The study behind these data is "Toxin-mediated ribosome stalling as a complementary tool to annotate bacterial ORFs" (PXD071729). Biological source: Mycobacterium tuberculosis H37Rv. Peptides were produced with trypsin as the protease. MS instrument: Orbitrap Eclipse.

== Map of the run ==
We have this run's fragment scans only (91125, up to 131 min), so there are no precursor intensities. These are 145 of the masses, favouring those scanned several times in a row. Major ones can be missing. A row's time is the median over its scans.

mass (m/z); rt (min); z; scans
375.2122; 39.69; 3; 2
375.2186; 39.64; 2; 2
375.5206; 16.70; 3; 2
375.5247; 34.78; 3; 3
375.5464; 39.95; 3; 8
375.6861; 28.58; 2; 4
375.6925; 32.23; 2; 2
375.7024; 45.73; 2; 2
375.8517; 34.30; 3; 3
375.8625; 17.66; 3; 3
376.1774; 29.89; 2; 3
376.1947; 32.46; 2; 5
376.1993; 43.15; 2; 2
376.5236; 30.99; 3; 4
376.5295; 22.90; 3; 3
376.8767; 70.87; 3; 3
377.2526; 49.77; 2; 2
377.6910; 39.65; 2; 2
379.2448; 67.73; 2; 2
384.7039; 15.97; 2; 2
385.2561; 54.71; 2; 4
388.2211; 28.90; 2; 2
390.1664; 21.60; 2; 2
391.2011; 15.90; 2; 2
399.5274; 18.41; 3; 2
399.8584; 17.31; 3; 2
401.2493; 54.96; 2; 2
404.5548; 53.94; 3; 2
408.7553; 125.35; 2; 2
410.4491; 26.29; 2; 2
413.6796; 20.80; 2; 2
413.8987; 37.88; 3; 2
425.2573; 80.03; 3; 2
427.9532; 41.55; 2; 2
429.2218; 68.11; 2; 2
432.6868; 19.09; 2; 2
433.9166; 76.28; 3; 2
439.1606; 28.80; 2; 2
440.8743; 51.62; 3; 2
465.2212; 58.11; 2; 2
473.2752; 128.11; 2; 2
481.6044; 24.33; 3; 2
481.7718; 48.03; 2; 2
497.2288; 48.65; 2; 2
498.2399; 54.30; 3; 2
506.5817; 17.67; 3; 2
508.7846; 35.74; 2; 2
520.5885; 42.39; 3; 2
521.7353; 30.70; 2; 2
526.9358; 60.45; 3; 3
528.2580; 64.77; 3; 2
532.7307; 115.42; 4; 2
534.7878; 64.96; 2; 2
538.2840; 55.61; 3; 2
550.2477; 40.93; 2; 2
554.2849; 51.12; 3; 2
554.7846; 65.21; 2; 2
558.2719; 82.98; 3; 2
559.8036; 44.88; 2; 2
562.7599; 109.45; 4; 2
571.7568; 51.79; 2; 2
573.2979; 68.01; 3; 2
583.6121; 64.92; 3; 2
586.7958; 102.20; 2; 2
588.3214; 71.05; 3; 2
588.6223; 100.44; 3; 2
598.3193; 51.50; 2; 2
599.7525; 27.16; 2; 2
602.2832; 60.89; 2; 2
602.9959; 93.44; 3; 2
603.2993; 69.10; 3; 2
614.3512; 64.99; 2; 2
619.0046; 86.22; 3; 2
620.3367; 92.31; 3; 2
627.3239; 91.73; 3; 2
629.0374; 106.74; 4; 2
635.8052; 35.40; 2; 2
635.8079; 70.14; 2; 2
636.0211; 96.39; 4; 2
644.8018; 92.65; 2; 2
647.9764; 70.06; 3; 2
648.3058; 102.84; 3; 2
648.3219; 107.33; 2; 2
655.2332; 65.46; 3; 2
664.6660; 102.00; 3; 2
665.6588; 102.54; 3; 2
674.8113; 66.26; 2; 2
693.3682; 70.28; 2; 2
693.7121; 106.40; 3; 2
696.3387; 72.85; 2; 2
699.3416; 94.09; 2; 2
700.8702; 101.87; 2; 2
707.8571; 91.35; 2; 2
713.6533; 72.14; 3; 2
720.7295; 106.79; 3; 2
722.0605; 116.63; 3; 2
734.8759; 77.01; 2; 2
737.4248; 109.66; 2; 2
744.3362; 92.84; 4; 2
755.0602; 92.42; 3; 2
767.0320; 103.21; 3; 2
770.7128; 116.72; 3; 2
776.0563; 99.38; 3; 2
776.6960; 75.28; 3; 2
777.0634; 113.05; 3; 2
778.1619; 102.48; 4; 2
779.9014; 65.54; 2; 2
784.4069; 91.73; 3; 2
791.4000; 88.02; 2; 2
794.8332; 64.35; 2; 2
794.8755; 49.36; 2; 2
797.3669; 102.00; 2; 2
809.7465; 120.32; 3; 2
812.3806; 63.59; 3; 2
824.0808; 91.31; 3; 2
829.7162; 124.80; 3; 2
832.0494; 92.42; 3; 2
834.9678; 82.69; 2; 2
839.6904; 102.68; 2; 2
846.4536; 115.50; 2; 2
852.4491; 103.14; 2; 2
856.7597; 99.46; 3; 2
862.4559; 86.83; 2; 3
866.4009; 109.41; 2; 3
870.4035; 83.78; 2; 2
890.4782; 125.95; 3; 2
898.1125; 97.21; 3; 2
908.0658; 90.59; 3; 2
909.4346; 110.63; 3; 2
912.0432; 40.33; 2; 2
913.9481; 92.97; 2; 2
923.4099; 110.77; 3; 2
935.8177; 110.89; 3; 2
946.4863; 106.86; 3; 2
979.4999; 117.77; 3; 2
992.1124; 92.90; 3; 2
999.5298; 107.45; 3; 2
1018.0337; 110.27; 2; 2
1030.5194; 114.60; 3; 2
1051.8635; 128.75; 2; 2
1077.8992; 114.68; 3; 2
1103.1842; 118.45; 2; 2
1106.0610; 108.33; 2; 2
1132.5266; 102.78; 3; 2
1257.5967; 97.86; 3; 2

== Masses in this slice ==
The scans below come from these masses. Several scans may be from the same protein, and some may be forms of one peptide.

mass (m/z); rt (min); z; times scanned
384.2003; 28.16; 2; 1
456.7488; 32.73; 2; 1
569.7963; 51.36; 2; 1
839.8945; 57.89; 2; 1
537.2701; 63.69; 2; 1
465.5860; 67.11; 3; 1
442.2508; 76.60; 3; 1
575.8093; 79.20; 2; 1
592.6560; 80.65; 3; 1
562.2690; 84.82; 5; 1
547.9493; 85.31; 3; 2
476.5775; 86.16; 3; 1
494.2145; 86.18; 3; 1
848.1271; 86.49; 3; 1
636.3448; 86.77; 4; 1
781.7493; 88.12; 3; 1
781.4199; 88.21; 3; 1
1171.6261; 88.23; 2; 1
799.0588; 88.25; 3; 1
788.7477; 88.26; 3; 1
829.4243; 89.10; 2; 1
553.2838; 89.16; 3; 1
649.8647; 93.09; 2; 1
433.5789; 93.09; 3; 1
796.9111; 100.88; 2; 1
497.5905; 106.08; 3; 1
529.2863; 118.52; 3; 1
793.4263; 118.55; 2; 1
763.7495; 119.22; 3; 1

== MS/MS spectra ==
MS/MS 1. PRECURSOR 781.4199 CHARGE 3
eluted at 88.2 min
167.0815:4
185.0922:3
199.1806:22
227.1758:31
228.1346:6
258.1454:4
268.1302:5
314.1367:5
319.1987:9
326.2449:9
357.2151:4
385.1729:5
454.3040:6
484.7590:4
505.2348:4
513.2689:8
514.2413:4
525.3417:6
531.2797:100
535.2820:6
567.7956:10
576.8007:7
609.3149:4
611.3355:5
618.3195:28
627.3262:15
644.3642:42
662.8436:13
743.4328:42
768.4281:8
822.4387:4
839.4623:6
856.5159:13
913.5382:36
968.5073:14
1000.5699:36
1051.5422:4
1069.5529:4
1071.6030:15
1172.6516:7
Explained peaks: y3 +TAK (319.1987), y5 +PD (531.2797), y6 +I (644.3642), y7 +V (743.4328), y8 +L (856.5159), y9 +G (913.5382), y10 +S (1000.5699), y11 +A (1071.6030), y12 +T (1172.6516), b2 +IL (227.1758), b3 +V (326.2449), b4 +Q (454.3040), b5 +A (525.3417), b7 +NE (768.4281), b8 +A (839.4623), b9 +E (968.5073), b10 +T (1069.5529), y5-H2O (513.2689), b8-NH3 (822.4387), b10-H2O (1051.5422), a2 (199.1806), int. VQ (228.1346), int. SGL (258.1454), int. PDT (314.1367), int. SGLV (357.2151), int. PDTA (385.1729)
Suggested sequence: ILVQANEAETTTASGLVIPDTAK
Est. probability: 99%
From: Co-chaperonin GroES (groES, P9WPE5)

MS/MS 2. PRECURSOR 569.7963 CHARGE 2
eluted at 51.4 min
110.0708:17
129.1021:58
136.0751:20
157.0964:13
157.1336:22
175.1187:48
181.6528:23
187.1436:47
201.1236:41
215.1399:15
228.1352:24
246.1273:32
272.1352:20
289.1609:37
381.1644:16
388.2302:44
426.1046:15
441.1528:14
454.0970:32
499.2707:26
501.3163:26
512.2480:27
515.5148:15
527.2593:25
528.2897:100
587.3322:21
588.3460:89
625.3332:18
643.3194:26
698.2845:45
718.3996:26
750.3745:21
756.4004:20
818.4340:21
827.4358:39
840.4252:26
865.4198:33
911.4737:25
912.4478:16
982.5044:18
Explained peaks: y1 +R (175.1187), y4 +SSY (512.2480), y5 +L (625.3332), y7 +NT (840.4252), y8 +A (911.4737), y9 +A (982.5044), b2 +GV (157.0964), b3 +A (228.1352), a2 (129.1021), imm. Y (136.0751)
Suggested sequence: GVAANTLSSYR
Est. probability: 99%
From: Tyrosine recombinase XerD (xerD, P9WF33)

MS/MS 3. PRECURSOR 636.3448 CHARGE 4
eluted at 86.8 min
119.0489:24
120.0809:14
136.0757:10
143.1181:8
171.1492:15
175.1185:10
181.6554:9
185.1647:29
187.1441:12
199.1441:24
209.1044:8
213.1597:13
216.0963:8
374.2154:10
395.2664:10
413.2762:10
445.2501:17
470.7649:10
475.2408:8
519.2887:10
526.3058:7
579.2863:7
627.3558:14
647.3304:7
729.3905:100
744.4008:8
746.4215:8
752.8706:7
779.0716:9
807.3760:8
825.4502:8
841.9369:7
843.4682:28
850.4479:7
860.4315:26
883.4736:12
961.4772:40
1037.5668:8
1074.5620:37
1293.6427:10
Explained peaks: y1 +R (175.1185), y3 +AQ (374.2154), y4 +A (445.2501), y7 +STL (746.4215), y8 +P (843.4682), y9^2 +P (470.7649), y10 +P (1037.5668), y10^2 (519.2887), b2 +IV (213.1597), b18^2 (850.4479), y7-NH3 (729.3905), y8-H2O (825.4502), b16-H2O^2 (744.4008), a2 (185.1647), int. AH (209.1044), int. TGG (216.0963)
Suggested sequence: IVTGGVESALAAHAVEPPPSTLAAQR
Est. probability: 90%
From: 3-hydroxyisobutyryl-CoA hydrolase (echA9, O53419)

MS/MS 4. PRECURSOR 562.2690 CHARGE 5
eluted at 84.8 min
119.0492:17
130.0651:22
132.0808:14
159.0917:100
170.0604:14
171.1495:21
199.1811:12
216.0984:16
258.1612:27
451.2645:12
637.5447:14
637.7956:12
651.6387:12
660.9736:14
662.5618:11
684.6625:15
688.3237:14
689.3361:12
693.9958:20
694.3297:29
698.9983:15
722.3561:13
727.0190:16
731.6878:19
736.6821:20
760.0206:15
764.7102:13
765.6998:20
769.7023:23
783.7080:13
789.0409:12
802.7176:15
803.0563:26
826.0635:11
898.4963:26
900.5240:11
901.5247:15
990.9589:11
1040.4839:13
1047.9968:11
Explained peaks: no assignments
Suggested sequence: no confident match

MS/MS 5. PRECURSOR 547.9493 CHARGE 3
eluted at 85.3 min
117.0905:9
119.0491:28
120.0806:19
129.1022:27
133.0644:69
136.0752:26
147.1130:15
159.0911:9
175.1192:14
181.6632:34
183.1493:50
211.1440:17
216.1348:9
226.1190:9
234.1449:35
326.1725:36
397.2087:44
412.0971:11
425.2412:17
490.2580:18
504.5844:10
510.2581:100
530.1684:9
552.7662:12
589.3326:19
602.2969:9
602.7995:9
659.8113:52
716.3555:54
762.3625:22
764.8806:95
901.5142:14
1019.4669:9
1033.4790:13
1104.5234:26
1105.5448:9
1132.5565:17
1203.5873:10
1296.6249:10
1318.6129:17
Explained peaks: y1 +K (147.1130), y2 +S (234.1449), y3 +Y (397.2087), y10 (1104.5234), y10^2 (552.7662), y11 +V (1203.5873), y11^2 (602.2969), y12 +D (1318.6129), y12^2 (659.8113), y13^2 +L (716.3555), y14^2 +P (764.8806), y14^3 (510.2581), b2 +IP (211.1440), b10 (1033.4790), b11 +V (1132.5565), y1-H2O (129.1022), y2-H2O (216.1348), a2 (183.1493), int. PLD (326.1725), int. PLDV (425.2412), imm. Y (136.0752), y11^2 13C (602.7995)
Suggested sequence: IPLDVAEGDTVIYSK plus a sodium ion in place of a proton (+21.982 Da), site not determined
Est. probability: 90%
From: Co-chaperonin GroES (groES, P9WPE5)

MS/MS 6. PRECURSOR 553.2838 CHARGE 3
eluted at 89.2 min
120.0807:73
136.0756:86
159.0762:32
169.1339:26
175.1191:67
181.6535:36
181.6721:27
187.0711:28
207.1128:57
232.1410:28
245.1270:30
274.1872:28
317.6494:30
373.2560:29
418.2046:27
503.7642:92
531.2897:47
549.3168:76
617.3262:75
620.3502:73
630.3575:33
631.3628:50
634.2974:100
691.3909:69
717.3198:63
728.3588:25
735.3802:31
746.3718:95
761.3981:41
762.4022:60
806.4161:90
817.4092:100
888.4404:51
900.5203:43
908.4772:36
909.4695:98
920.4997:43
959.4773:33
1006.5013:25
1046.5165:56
Explained peaks: y1 +R (175.1191), y2 +V (274.1872), y3 +V (373.2560), y5 +DE (617.3262), y6 +E (746.3718), y7 +A (817.4092), y8 +A (888.4404), y9 +A (959.4773), y10 +S (1046.5165), b2 +GE (187.0711), y6-H2O (728.3588), a2 (159.0762)
Suggested sequence: GELAQISAAAEDEVVR
Est. probability: 99%
From: Uncharacterized protein Rv2229c (Rv2229c, P9WLH3)
Probably co-isolated: LHNAVAEAYAAGFLGR/3 at m/z 553.96, with y2 (232.1410), y5 (549.3168), y6 (620.3502), y7 (691.3909), b7 (735.3802), b8 (806.4161)

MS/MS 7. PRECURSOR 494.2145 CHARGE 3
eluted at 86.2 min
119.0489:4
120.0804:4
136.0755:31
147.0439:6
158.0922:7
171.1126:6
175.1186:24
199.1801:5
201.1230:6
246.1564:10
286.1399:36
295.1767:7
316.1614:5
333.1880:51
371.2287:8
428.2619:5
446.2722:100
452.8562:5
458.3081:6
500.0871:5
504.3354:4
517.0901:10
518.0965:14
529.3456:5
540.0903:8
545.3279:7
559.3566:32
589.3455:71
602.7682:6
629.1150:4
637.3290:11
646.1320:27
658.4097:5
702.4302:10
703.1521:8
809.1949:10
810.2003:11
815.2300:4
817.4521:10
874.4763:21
Explained peaks: y1 +R (175.1186), y2 +A (246.1564), y3 +S (333.1880), y4 +L (446.2722), y5 +I (559.3566), b4 (517.0901), b5 +E (646.1320), b6 +Y (809.1949), y1-NH3 (158.0922), y3-NH3 (316.1614), y4-H2O (428.2619), int. LS (201.1230), imm. Y (136.0755)
Suggested sequence: YNGEEYLILSAR with an iron(III) ion in place of three protons (+52.911 Da) (unlocalised)
Est. probability: 90%
From: Co-chaperonin GroES (groES, P9WPE5)

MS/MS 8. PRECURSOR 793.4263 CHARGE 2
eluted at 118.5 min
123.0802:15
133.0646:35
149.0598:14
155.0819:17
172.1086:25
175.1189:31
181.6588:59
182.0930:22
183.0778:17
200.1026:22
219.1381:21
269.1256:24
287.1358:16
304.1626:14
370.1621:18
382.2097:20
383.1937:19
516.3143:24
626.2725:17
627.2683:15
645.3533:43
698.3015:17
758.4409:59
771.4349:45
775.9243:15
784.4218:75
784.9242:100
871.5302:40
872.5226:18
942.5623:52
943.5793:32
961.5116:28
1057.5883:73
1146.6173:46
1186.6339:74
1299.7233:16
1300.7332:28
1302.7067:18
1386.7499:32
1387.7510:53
Explained peaks: y1 +R (175.1189), y2 +E (304.1626), y4 +VL (516.3143), y5 +E (645.3533), y6 +L (758.4409), y7 +L (871.5302), y8 +A (942.5623), y9 +D (1057.5883), y10 +E (1186.6339), y11 +L (1299.7233), y12 +S (1386.7499), b2 +QA (200.1026), b3 +S (287.1358), b2-H2O (182.0930), b2-NH3 (183.0778), b3-H2O (269.1256), b4-H2O (382.2097), b4-NH3 (383.1937), b6-H2O (626.2725), b6-NH3 (627.2683), b7-NH3 (698.3015), a2 (172.1086), prec-H2O^2 (784.4218), prec-H2O^2 13C (784.9242), y12 13C (1387.7510)
Suggested sequence: QASLEDALLEVLER
Est. probability: 99%
From: Uncharacterized protein Rv2229c (Rv2229c, P9WLH3)

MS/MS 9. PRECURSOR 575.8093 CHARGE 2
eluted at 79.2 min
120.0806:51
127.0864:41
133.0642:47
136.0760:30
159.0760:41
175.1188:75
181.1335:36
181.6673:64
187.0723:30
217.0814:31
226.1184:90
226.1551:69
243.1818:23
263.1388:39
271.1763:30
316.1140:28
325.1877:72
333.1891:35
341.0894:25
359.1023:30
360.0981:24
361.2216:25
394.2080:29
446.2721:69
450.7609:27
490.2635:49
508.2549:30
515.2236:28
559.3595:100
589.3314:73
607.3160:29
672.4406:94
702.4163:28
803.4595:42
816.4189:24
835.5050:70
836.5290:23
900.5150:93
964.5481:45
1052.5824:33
Relative to scan 7, the neutral mass is about 330.02 Da lighter. Shared peaks include that scan's y1, y3, y4 and y5. Shifted by that mass: scan 7's b4 to 187.0723 (b2 here), b5 to 316.1140 (b3 here).
Explained peaks: y1 +R (175.1188), y3 +SA (333.1891), y4 +L (446.2721), y5 +I (559.3595), y6 +L (672.4406), y7 +Y (835.5050), y8 +E (964.5481), b2 +GE (187.0723), b3 +E (316.1140), y5-H2O^2 (271.1763), a2 (159.0760), imm. Y (136.0760)
Suggested sequence: GEEYLILSAR
Est. probability: 99%
From: Co-chaperonin GroES (groES, P9WPE5)

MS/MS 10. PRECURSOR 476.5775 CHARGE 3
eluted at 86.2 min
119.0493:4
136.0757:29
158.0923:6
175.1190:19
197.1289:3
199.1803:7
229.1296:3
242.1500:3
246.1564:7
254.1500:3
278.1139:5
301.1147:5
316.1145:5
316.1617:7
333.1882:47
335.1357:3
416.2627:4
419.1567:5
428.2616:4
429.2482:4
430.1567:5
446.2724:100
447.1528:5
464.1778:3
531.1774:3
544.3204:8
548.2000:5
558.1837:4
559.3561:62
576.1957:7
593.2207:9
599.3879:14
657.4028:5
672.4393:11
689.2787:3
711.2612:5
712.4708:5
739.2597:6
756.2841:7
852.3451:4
Compared with scan 7, this peptide measures about 52.91 Da lighter. Recurring here: scan 7's y1, y2, y3, y4 and y5. Shifted by that mass: scan 7's b4 to 464.1778, b5 to 593.2207, b6 to 756.2841.
Explained peaks: y1 +R (175.1190), y2 +A (246.1564), y3 +S (333.1882), y4 +L (446.2724), y5 +I (559.3561), y6 +L (672.4393), b2 +YN (278.1139), b3 +G (335.1357), b4 +E (464.1778), b5 +E (593.2207), b6 +Y (756.2841), y1-NH3 (158.0923), y2-NH3 (229.1296), y3-NH3 (316.1617), y4-H2O (428.2616), y4-NH3 (429.2482), b4-NH3 (447.1528), b5-NH3 (576.1957), b6-NH3 (739.2597), b7-NH3 (852.3451), int. NGE (301.1147), int. GEE (316.1145), int. NGEE (430.1567), imm. Y (136.0757)
Suggested sequence: YNGEEYLILSAR
Est. probability: 99%
From: Co-chaperonin GroES (groES, P9WPE5)

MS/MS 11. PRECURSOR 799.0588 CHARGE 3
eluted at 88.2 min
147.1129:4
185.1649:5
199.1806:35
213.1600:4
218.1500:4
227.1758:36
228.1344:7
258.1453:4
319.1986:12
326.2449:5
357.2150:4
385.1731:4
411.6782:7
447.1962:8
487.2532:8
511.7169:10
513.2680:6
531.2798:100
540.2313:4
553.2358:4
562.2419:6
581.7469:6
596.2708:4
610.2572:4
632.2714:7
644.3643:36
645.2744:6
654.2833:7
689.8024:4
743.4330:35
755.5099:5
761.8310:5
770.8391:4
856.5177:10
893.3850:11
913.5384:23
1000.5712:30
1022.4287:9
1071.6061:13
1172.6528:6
Compared with scan 1, the neutral mass is about 52.92 Da heavier. Recurring here: scan 1's y5, y6, y7, y8, y9, y10, y11 and y12.
Explained peaks: y1 +K (147.1129), y2 +A (218.1500), y3 +T (319.1986), y5 +PD (531.2798), y6 +I (644.3643), y7 +V (743.4330), y8 +L (856.5177), y9 +G (913.5384), y10 +S (1000.5712), y11 +A (1071.6061), y12 +T (1172.6528), b2 +IL (227.1758), b3 +V (326.2449), y5-H2O (513.2680), a2 (199.1806), int. LV-CO (185.1649), int. LV (213.1600), int. VQ (228.1344), int. SGL (258.1453), int. SGLV (357.2150), int. PDTA (385.1731)
Suggested sequence: ILVQANEAETTTASGLVIPDTAK plus an iron(III) ion in place of three protons (+52.911 Da), site not determined
Est. probability: 90%
From: Co-chaperonin GroES (groES, P9WPE5)

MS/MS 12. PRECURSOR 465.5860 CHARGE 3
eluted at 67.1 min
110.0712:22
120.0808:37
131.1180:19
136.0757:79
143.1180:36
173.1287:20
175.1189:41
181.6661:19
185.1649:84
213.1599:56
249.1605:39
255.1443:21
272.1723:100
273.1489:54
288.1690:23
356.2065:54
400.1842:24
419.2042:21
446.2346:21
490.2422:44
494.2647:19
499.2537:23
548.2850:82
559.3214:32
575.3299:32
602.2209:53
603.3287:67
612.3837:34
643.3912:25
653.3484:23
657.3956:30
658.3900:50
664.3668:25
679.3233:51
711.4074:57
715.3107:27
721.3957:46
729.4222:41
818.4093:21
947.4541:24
Explained peaks: y4 (494.2647), y6 +GL (664.3668), y7 +G (721.3957), b3 +FRD (419.2042), b4 +A (490.2422), b5 +L (603.3287), y7-CH4SO (657.3956), a5 (575.3299), imm. F (120.0808)
Suggested sequence: FRDALAGGLM[+15.9949]VTK
Est. probability: 99%
From: Transcriptional regulator MraZ (mraZ, P9WJN9)
Probably co-isolated: YHDDAIMFEPR/3 at m/z 465.21, with y1 (175.1189), y2 (272.1723), y4 (548.2850), b5 (602.2209), y5 (679.3233), b6 (715.3107)

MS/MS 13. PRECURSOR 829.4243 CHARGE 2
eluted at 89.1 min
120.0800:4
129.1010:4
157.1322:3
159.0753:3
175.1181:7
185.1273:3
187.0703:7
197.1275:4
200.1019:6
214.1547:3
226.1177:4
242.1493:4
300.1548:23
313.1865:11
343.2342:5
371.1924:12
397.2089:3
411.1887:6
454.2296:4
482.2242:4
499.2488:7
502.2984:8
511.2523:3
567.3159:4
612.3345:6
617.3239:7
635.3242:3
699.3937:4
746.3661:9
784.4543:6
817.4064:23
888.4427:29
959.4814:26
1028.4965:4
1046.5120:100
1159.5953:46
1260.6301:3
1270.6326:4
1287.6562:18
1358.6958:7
The same neutral mass as scan 6, at another charge and at about the same time. The peaks in common include that scan's b2, y1, y5, y6, y7, y8, y9 and y10.
Explained peaks: y1 +R (175.1181), y4 +EVV (502.2984), y5 +D (617.3239), y6 +E (746.3661), y7 +A (817.4064), y8 +A (888.4427), y9 +A (959.4814), y10 +S (1046.5120), y11 +I (1159.5953), y12 +Q (1287.6562), y13 +A (1358.6958), b2 +GE (187.0703), b3 +L (300.1548), b4 +A (371.1924), b5 +Q (499.2488), b6 +I (612.3345), y10-H2O (1028.4965), y12-NH3 (1270.6326), y12-H2O^2 (635.3242), b5-NH3 (482.2242), a2 (159.0753), int. LA-CO (157.1322), int. LA (185.1273), int. AQ (200.1019), int. QI-CO (214.1547), int. QI (242.1493), int. LAQ (313.1865)
Suggested sequence: GELAQISAAAEDEVVR
Est. probability: 99%
From: Uncharacterized protein Rv2229c (Rv2229c, P9WLH3)

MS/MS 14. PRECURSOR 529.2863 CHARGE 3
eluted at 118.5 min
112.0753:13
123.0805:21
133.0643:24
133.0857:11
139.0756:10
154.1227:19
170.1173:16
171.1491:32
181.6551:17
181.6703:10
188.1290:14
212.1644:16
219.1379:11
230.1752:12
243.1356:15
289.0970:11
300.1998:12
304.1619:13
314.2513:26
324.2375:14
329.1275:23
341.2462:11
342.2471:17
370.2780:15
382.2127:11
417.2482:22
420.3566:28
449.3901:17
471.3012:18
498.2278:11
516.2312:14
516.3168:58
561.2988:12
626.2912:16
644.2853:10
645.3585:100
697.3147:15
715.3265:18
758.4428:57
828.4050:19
The same neutral mass as scan 8, in a different charge state and at about the same time. Recurring here: scan 8's y2, y4, y5 and y6.
Explained peaks: y2 +ER (304.1619), y3 +L (417.2482), y4 +V (516.3168), y5 +E (645.3585), y6 +L (758.4428), b6 (644.2853), b7 +A (715.3265), b8 +L (828.4050), b4-H2O (382.2127), b7-H2O (697.3147)
Suggested sequence: QASLEDALLEVLER
Est. probability: 99%
From: Uncharacterized protein Rv2229c (Rv2229c, P9WLH3)

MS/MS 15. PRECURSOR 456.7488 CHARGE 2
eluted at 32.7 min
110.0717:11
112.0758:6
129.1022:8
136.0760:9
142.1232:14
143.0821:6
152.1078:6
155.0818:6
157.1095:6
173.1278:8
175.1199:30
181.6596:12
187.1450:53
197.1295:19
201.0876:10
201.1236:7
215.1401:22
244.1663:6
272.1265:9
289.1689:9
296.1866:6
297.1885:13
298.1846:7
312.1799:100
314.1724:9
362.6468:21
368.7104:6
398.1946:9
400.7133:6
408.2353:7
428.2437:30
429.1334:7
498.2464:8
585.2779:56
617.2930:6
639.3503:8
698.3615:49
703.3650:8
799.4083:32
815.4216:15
Explained peaks: y1 +R (175.1199), y2 +H (312.1799), y4 +AD (498.2464), y5 +S (585.2779), y6 +L (698.3615), y7 +T (799.4083), b2 +IT (215.1401), y1-H2O (157.1095), b2-H2O (197.1295), a2 (187.1450), int. LS-CO (173.1278), int. LS (201.1236), imm. H (110.0717)
Suggested sequence: ITLSADHR
Est. probability: 99%
From: Transcriptional regulator MraZ (mraZ, P9WJN9)

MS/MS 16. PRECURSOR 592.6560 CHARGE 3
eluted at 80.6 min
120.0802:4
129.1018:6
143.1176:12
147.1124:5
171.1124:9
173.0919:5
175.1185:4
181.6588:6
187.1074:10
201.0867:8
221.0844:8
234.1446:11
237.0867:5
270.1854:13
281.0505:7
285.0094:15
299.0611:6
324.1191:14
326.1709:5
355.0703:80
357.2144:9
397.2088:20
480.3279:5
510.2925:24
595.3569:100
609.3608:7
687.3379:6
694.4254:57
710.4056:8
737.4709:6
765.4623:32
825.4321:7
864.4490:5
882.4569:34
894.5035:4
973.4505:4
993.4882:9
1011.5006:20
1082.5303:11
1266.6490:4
Compared with scan 5, the neutral mass is about 134.12 Da heavier. The peaks in common include that scan's y1, y2 and y3.
Explained peaks: y1 +K (147.1124), y2 +S (234.1446), y3 +Y (397.2088), y4 +I (510.2925), y5 +V (609.3608), y6 +T (710.4056), y7 +D (825.4321), y8 +G (882.4569), y9 +E (1011.5006), y10 +A (1082.5303), b4 (480.3279), b5 +D (595.3569), b6 +V (694.4254), b7 +A (765.4623), b8 +E (894.5035), y1-H2O (129.1018), y8-H2O (864.4490), y9-H2O (993.4882), b3-H2O^2 (175.1185), a7 (737.4709), int. VA-CO (143.1176), int. VA (171.1124), int. AE-CO (173.0919), int. AE (201.0867), int. PLD (326.1709)
Suggested sequence: RIPLDVAEGDTVIYSK
Est. probability: 99%
From: Co-chaperonin GroES (groES, P9WPE5)

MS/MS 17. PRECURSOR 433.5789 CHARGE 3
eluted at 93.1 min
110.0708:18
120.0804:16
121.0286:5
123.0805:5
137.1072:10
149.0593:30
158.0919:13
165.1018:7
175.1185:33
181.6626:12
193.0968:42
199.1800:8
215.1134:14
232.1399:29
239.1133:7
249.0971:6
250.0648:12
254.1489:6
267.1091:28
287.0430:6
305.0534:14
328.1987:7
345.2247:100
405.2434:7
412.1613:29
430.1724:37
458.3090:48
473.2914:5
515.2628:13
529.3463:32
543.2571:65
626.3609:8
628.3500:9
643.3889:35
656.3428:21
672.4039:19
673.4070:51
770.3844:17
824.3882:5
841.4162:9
Explained peaks: y1 +R (175.1185), y2 +G (232.1399), y3 +I (345.2247), y4 +L (458.3090), y5 +A (529.3463), y6 +N (643.3889), b2 +HE (267.1091), b3 +Y (430.1724), b4 +L (543.2571), b5 +L (656.3428), b6 +N (770.3844), b7 +A (841.4162), y1-NH3 (158.0919), y2-NH3 (215.1134), y3-NH3 (328.1987), y6-NH3 (626.3609), b2-H2O (249.0971), b3-H2O (412.1613), b7-NH3 (824.3882), a2 (239.1133), a4 (515.2628), a5 (628.3500), imm. H (110.0708)
Suggested sequence: HEYLLNALIGR
Est. probability: 99%
From: 3-hydroxyisobutyryl-CoA hydrolase (echA9, O53419)

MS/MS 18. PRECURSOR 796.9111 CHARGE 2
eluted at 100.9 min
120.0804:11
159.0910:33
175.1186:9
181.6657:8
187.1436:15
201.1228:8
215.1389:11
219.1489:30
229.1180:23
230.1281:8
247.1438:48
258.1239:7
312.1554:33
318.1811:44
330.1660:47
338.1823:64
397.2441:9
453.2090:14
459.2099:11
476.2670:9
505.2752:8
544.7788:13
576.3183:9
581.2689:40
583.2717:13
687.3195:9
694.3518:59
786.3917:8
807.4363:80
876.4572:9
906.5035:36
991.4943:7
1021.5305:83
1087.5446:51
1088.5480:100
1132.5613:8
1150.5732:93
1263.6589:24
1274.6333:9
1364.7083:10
Explained peaks: y1 +R (175.1186), y2 +Y (338.1823), y3 +D (453.2090), y4 +Q (581.2689), y5 +I (694.3518), y6 +L (807.4363), y7 +V (906.5035), y8 +D (1021.5305), y9 +E (1150.5732), y10 +L (1263.6589), y11 +T (1364.7083), b2 +LD (229.1180), b3 +T (330.1660), b6 +LED (687.3195), b7 +V (786.3917), y9-H2O (1132.5613), b3-H2O (312.1554), a2 (201.1228), int. TL-CO (187.1436), int. TL (215.1389), int. DTLE (459.2099)
Suggested sequence: LDTLEDVLIQDYR
Est. probability: 99%
From: 3-hydroxyisobutyryl-CoA hydrolase (echA9, O53419)

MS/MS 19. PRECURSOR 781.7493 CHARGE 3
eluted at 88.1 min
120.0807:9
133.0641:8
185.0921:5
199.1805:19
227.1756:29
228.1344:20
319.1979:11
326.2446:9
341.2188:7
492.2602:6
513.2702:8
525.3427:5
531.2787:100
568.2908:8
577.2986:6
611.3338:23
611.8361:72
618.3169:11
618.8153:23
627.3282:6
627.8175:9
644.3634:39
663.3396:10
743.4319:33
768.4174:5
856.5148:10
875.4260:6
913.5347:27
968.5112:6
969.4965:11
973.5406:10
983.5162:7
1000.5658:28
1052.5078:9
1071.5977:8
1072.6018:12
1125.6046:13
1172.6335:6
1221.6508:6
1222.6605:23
Compared with scan 1, this peptide measures about 0.99 Da heavier. Recurring here: scan 1's y3, y5, y6, y7, y8, y9, y10 and y11. Moved by the same mass: scan 1's b9 to 969.4965.
Explained peaks: y3 +TAK (319.1979), y5 +PD (531.2787), y6 +I (644.3634), y7 +V (743.4319), y8 +L (856.5148), y9 +G (913.5347), y10 +S (1000.5658), y11 +A (1071.5977), b2 +IL (227.1756), b3 +V (326.2446), b5 +QA (525.3427), b9 (969.4965), y5-H2O (513.2702), y6-NH3 (627.3282), a2 (199.1805), int. VQ (228.1344), int. LVQ (341.2188)
Suggested sequence: ILVQAN[+0.9840]EAETTTASGLVIPDTAK
Est. probability: 50%
Lower-ranked matches: ILVQANEAETTTASGLVIPDTAK via the M+1 peak, probability 15%; another sequence or form, probability 35%
A deamidated peptide is hard to tell from a heavier isotope of the unmodified one.
From: Co-chaperonin GroES (groES, P9WPE5), if the peptide is right

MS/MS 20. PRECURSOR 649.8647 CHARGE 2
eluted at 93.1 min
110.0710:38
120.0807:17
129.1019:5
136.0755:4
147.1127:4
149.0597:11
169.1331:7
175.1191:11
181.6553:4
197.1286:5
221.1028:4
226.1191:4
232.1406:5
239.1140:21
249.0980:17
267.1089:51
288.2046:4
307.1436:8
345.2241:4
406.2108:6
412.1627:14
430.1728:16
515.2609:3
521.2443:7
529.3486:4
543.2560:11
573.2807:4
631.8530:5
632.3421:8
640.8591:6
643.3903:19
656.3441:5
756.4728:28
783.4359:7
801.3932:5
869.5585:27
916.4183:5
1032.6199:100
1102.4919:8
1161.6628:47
Same neutral mass as scan 17, in a different charge state and at about the same time. Recurring here: that scan's b3, b4, b5, y1, y2, y3, y5 and y6.
Explained peaks: y1 +R (175.1191), y2 +G (232.1406), y3 +I (345.2241), y5 +AL (529.3486), y6 +N (643.3903), y7 +L (756.4728), y8 +L (869.5585), y9 +Y (1032.6199), y10 +E (1161.6628), b2 +HE (267.1089), b3 +Y (430.1728), b4 +L (543.2560), b5 +L (656.3441), b2-H2O (249.0980), b3-H2O (412.1627), a2 (239.1140), a4 (515.2609), prec-H2O^2 (640.8591), imm. H (110.0710), imm. Y (136.0755)
Suggested sequence: HEYLLNALIGR
Est. probability: 99%
From: 3-hydroxyisobutyryl-CoA hydrolase (echA9, O53419)

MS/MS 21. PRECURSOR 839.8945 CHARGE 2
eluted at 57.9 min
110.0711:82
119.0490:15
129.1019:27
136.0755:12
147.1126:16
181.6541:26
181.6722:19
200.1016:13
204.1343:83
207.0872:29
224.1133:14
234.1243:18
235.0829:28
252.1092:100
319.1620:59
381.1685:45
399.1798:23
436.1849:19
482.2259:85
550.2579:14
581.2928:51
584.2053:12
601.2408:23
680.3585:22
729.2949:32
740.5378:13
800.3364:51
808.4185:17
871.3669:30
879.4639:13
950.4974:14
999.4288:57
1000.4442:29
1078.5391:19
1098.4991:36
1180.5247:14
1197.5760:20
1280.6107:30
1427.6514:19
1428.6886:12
Explained peaks: y1 +K (147.1126), y2 +G (204.1343), y3 +D (319.1620), y4 +Y (482.2259), y5 +V (581.2928), y6 +V (680.3585), y7 +Q (808.4185), y8 +A (879.4639), y9 +A (950.4974), y11 +GA (1078.5391), y13 +SD (1280.6107), b2 +HN (252.1092), b3 +F (399.1798), b5 +SD (601.2408), b7 +GA (729.2949), b8 +A (800.3364), b9 +A (871.3669), b9^2 (436.1849), b10 +Q (999.4288), b11 +V (1098.4991), b12 +V (1197.5760), y1-H2O (129.1019), b2-NH3 (235.0829), b3-H2O (381.1685), b5-NH3 (584.2053), b12-NH3 (1180.5247), a2 (224.1133), int. AQ (200.1016), imm. H (110.0711), imm. Y (136.0755)
Suggested sequence: HNFSDGAAAQVVYDGK
Est. probability: 99%
From: Conserved protein (Rv0580c, O53777)

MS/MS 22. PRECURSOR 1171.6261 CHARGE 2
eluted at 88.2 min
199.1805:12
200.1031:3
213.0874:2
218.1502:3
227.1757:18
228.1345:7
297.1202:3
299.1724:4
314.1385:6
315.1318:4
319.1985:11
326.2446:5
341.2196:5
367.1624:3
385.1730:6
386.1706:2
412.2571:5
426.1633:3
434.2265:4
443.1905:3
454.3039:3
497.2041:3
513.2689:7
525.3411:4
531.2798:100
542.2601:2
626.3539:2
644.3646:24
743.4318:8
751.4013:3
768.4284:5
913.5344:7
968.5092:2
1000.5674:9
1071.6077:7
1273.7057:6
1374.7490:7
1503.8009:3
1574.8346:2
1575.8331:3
Same neutral mass as scan 1, in a different charge state and at about the same time. The peaks in common include scan 1's b9, y3, y5, y6, y7, y9, y10 and y11.
Explained peaks: y2 +AK (218.1502), y3 +T (319.1985), y4 +D (434.2265), y5 +P (531.2798), y6 +I (644.3646), y7 +V (743.4318), y9 +GL (913.5344), y10 +S (1000.5674), y11 +A (1071.6077), y13 +TT (1273.7057), y14 +T (1374.7490), y15 +E (1503.8009), y16 +A (1574.8346), b2 +IL (227.1757), b3 +V (326.2446), b4 +Q (454.3039), b5 +A (525.3411), b7 +NE (768.4284), b9 +AE (968.5092), y5-H2O (513.2689), y6-H2O (626.3539), b7-NH3 (751.4013), a2 (199.1805), int. QA (200.1031), int. PD (213.0874), int. VQ (228.1345), int. ANE-H2O (297.1202), int. VQA (299.1724), int. PDT (314.1385), int. ANE (315.1318), int. LVQ (341.2196), int. PDTA (385.1730), int. ANEA (386.1706), int. LVQA (412.2571), int. QANE (443.1905), y16 13C (1575.8331)
Suggested sequence: ILVQANEAETTTASGLVIPDTAK
Est. probability: 99%
From: Co-chaperonin GroES (groES, P9WPE5)

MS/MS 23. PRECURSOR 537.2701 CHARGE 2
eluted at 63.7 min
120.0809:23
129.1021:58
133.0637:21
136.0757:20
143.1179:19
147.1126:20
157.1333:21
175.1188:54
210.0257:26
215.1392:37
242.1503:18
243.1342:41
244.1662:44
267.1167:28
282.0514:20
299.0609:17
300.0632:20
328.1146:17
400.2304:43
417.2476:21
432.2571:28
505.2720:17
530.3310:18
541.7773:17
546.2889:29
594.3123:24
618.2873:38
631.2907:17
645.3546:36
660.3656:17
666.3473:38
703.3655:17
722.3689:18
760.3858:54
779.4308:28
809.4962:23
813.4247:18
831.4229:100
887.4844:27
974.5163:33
Explained peaks: y1 +K (147.1126), y2 +P (244.1662), y6 (666.3473), y7 +L (779.4308), y1-H2O (129.1021), a2 (267.1167), prec-CH4SO^2 (505.2720), imm. F (120.0809), imm. Y (136.0757)
Suggested sequence: M[+15.9949]FLGTYTPK
Est. probability: 99%
From: Transcriptional regulator MraZ (mraZ, P9WJN9)
Probably co-isolated: AGIADVEIER/2 at m/z 536.79, with y1 (175.1188), b3 (242.1503), y3 (417.2476), y4 (546.2889), y5 (645.3546), y6 (760.3858), y7 (831.4229)

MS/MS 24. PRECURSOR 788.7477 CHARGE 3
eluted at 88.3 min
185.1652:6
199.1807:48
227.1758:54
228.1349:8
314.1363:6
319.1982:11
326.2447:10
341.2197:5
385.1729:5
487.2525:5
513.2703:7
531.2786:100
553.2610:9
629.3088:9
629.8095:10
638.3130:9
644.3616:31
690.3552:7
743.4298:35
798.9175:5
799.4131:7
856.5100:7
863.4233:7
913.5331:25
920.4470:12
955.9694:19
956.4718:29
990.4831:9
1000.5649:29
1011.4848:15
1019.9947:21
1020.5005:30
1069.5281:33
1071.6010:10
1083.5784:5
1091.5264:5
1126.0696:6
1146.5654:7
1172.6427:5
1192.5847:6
Compared with scan 1, the neutral mass is about 21.98 Da heavier. Shared peaks include scan 1's y5, y6, y7, y8, y9, y10, y11 and y12. Shifted by that mass: scan 1's b9 to 990.4831, b10 to 1091.5264.
Explained peaks: y3 +TAK (319.1982), y5 +PD (531.2786), y6 +I (644.3616), y7 +V (743.4298), y8 +L (856.5100), y9 +G (913.5331), y10 +S (1000.5649), y11 +A (1071.6010), y12 +T (1172.6427), y16^2 (798.9175), y17^2 +E (863.4233), y18^2 +N (920.4470), y19^2 +A (955.9694), y20^2 +Q (1019.9947), y21^2 +V (1069.5281), y22^2 +L (1126.0696), b2 +IL (227.1758), b3 +V (326.2447), b9 (990.4831), b10 +T (1091.5264), b11 +T (1192.5847), y5-H2O (513.2703), y20-NH3^2 (1011.4848), a2 (199.1807), int. VQ (228.1349), int. PDT (314.1363), int. LVQ (341.2197), int. PDTA (385.1729), y16^2 13C (799.4131), y19^2 13C (956.4718), y20^2 13C (1020.5005)
Suggested sequence: ILVQANEAETTTASGLVIPDTAK with a sodium ion in place of a proton (+21.982 Da) (unlocalised)
Est. probability: 90%
From: Co-chaperonin GroES (groES, P9WPE5)

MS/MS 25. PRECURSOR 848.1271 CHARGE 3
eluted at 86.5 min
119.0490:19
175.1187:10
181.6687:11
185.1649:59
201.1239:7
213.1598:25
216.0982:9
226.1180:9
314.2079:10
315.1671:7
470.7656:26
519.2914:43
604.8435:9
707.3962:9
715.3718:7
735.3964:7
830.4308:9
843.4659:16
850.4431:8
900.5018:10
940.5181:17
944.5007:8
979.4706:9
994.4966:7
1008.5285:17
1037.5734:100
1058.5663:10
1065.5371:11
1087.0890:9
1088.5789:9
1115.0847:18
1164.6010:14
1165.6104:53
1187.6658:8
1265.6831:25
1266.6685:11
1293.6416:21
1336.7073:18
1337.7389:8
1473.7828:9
Same neutral mass as scan 3, in a different charge state and at about the same time. The peaks in common include scan 3's b2, y1, y8, y9^2, y10 and y10^2.
Explained peaks: y1 +R (175.1187), y8 (843.4659), y9 +P (940.5181), y9^2 (470.7656), y10 +P (1037.5734), y10^2 (519.2914), y12 +VE (1265.6831), y13 +A (1336.7073), y14 +H (1473.7828), y18^2 (900.5018), y20^2 +ES (1008.5285), y23^2 +GGV (1115.0847), y24^2 +T (1165.6104), b2 +IV (213.1598), b3 +T (314.2079), a2 (185.1649), int. VT (201.1239), int. TGG (216.0982), int. VTGG (315.1671)
Suggested sequence: IVTGGVESALAAHAVEPPPSTLAAQR
Est. probability: 90%
From: 3-hydroxyisobutyryl-CoA hydrolase (echA9, O53419)

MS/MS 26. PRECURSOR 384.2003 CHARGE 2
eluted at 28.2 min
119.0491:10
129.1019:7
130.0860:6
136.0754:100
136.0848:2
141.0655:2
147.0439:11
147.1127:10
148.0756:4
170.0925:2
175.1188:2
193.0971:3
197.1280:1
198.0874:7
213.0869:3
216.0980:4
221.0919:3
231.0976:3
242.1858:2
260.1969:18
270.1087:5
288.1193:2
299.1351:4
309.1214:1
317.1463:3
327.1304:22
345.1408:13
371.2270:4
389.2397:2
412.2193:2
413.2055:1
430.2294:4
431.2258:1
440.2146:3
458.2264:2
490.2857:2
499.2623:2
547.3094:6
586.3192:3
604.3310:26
Explained peaks: y1 +K (147.1127), y2 +I (260.1969), y3 +E (389.2397), y4 +T (490.2857), y5 +G (547.3094), y6 +G (604.3310), b2 +YG (221.0919), y1-H2O (129.1019), y1-NH3 (130.0860), y2-H2O (242.1858), y3-H2O (371.2270), y6-H2O (586.3192), a2 (193.0971), int. GGT-H2O (198.0874), int. TE-H2O (213.0869), int. GGT (216.0980), int. TE (231.0976), int. GTE-H2O (270.1087), int. GTE (288.1193), int. GGTE (345.1408), imm. Y (136.0754)
Suggested sequence: YGGTEIK
Est. probability: 99%
From: Co-chaperonin GroES (groES, P9WPE5)

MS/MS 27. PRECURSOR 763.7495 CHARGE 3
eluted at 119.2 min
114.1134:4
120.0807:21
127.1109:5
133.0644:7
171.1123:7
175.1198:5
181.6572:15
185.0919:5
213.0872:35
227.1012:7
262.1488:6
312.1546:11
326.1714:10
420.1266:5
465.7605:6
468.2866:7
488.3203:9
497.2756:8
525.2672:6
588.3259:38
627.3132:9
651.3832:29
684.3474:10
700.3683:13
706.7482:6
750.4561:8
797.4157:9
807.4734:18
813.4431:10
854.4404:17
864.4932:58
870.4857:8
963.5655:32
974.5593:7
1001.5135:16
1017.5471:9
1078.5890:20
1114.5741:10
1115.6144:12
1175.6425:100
Explained peaks: y1 +R (175.1198), y2 +S (262.1488), y4 +LL (488.3203), y5 +Y (651.3832), y6 +V (750.4561), y7 +G (807.4734), y8 +G (864.4932), y9 +V (963.5655), y10 +D (1078.5890), y11 +P (1175.6425), y11^2 (588.3259), b2 +VA (171.1123), b6 (627.3132), b7 +G (684.3474), b8 +I (797.4157), b9 +G (854.4404), b10 +F (1001.5135), int. PD-CO (185.0919), int. PD (213.0872), int. PE (227.1012), int. PDV (312.1546), int. PEV (326.1714), int. PDVGGV (525.2672), imm. F (120.0807)
Suggested sequence: VAMPEVGIGFIPDVGGVYLLSR
Est. probability: 99%
From: 3-hydroxyisobutyryl-CoA hydrolase (echA9, O53419)

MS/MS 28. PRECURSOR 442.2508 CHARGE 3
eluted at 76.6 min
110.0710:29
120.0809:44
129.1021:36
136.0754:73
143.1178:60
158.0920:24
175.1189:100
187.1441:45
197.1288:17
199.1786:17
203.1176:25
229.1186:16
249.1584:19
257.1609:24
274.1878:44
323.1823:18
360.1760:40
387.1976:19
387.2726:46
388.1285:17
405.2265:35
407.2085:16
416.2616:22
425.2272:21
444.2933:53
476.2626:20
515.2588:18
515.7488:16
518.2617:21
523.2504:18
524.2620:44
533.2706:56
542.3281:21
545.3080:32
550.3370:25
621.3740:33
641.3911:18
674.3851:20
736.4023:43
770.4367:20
Explained peaks: y1 +R (175.1189), y2 +V (274.1878), y3 +L (387.2726), y4 +Y (550.3370), y5 +A (621.3740), y6 +D (736.4023), b4 (405.2265), b4^2 (203.1176), b5 +A (476.2626), y1-NH3 (158.0920), y2-NH3 (257.1609), int. LD (229.1186), imm. H (110.0710), imm. Y (136.0754)
Suggested sequence: PAVHALDAYLVR
Est. probability: 99%
From: Tyrosine recombinase XerD (xerD, P9WF33)

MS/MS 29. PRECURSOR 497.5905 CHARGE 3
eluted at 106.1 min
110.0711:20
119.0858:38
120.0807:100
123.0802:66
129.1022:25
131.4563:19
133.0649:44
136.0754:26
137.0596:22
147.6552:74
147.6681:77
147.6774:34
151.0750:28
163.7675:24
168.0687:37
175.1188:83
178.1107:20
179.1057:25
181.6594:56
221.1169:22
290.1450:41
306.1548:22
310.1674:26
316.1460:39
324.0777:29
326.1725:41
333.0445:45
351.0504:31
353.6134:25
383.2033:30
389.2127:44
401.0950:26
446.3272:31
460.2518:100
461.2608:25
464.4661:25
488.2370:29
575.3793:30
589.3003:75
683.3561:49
Explained peaks: y1 +R (175.1188), y2 +D (290.1450), y3 +V (389.2127), y4 +A (460.2518), y5 +E (589.3003), b6 (683.3561), imm. F (120.0807)
Suggested sequence: IPTLEEFAEAVDR via the M+1 peak
Est. probability: 99%
From: Conserved protein (Rv0580c, O53777)

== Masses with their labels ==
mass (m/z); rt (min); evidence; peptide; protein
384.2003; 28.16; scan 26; YGGTEIK; groES
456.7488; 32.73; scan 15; ITLSADHR; mraZ
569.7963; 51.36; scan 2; GVAANTLSSYR; xerD
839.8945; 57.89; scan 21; HNFSDGAAAQVVYDGK; Conserved protein (O53777)
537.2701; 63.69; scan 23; M[+15.9949]FLGTYTPK; mraZ
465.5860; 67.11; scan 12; FRDALAGGLM[+15.9949]VTK; mraZ
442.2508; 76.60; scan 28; PAVHALDAYLVR; xerD
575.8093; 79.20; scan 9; GEEYLILSAR; groES
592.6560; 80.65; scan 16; RIPLDVAEGDTVIYSK; groES
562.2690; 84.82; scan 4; no label; -
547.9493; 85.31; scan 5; IPLDVAEGDTVIYSK, carrying a sodium ion in place of a proton (+21.982 Da) at an undetermined site; groES
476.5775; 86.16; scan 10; YNGEEYLILSAR; groES
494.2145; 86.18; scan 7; YNGEEYLILSAR with an iron(III) ion in place of three protons (+52.911 Da); the site is not settled; groES
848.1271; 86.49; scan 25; IVTGGVESALAAHAVEPPPSTLAAQR; echA9
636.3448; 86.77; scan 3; IVTGGVESALAAHAVEPPPSTLAAQR; echA9
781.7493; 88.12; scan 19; ILVQAN[+0.9840]EAETTTASGLVIPDTAK (uncertain); groES, if the peptide is right
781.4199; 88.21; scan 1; ILVQANEAETTTASGLVIPDTAK; groES
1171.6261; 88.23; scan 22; ILVQANEAETTTASGLVIPDTAK; groES
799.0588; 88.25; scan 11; ILVQANEAETTTASGLVIPDTAK and an iron(III) ion in place of three protons (+52.911 Da), position not fixed by the fragments; groES
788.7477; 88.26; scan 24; ILVQANEAETTTASGLVIPDTAK and a sodium ion in place of a proton (+21.982 Da), position not fixed by the fragments; groES
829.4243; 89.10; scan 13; GELAQISAAAEDEVVR; Rv2229c
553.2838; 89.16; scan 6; GELAQISAAAEDEVVR; Rv2229c
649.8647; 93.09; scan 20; HEYLLNALIGR; echA9
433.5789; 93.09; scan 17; HEYLLNALIGR; echA9
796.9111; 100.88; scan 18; LDTLEDVLIQDYR; echA9
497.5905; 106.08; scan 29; IPTLEEFAEAVDR via the M+1 peak; Conserved protein (O53777)
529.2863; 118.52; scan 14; QASLEDALLEVLER; Rv2229c
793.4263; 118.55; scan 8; QASLEDALLEVLER; Rv2229c
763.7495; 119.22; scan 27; VAMPEVGIGFIPDVGGVYLLSR; echA9

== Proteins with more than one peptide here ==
- Scans 1, 5, 7, 9, 10, 11, 16, 22, 24 and 26: 6 peptides of Co-chaperonin GroES (groES, P9WPE5). These scans cover residues 13-35 and 58-92 of its 100 residues. Scan 19 may belong here too.
- Scans 2 and 28: 2 peptides of Tyrosine recombinase XerD (xerD, P9WF33). These scans cover residues 20-30 and 196-207 of its 311 residues.
- Scans 3, 17, 18, 20, 25 and 27: 4 peptides of 3-hydroxyisobutyryl-CoA hydrolase (echA9, O53419). These scans cover residues 90-100, 135-156, 199-224 and 279-291 of its 345 residues.
- Scans 6, 8, 13 and 14: 2 peptides of Uncharacterized protein Rv2229c (Rv2229c, P9WLH3). These scans cover residues 110-123 and 214-229 of its 245 residues.
- Scans 12, 15 and 23: 3 peptides of Transcriptional regulator MraZ (mraZ, P9WJN9). These scans cover residues 1-9, 22-34 and 87-94 of its 143 residues.
- Scans 21 and 29: 2 peptides of Conserved protein (Rv0580c, O53777). These scans cover residues 78-93 and 137-149 of its 163 residues.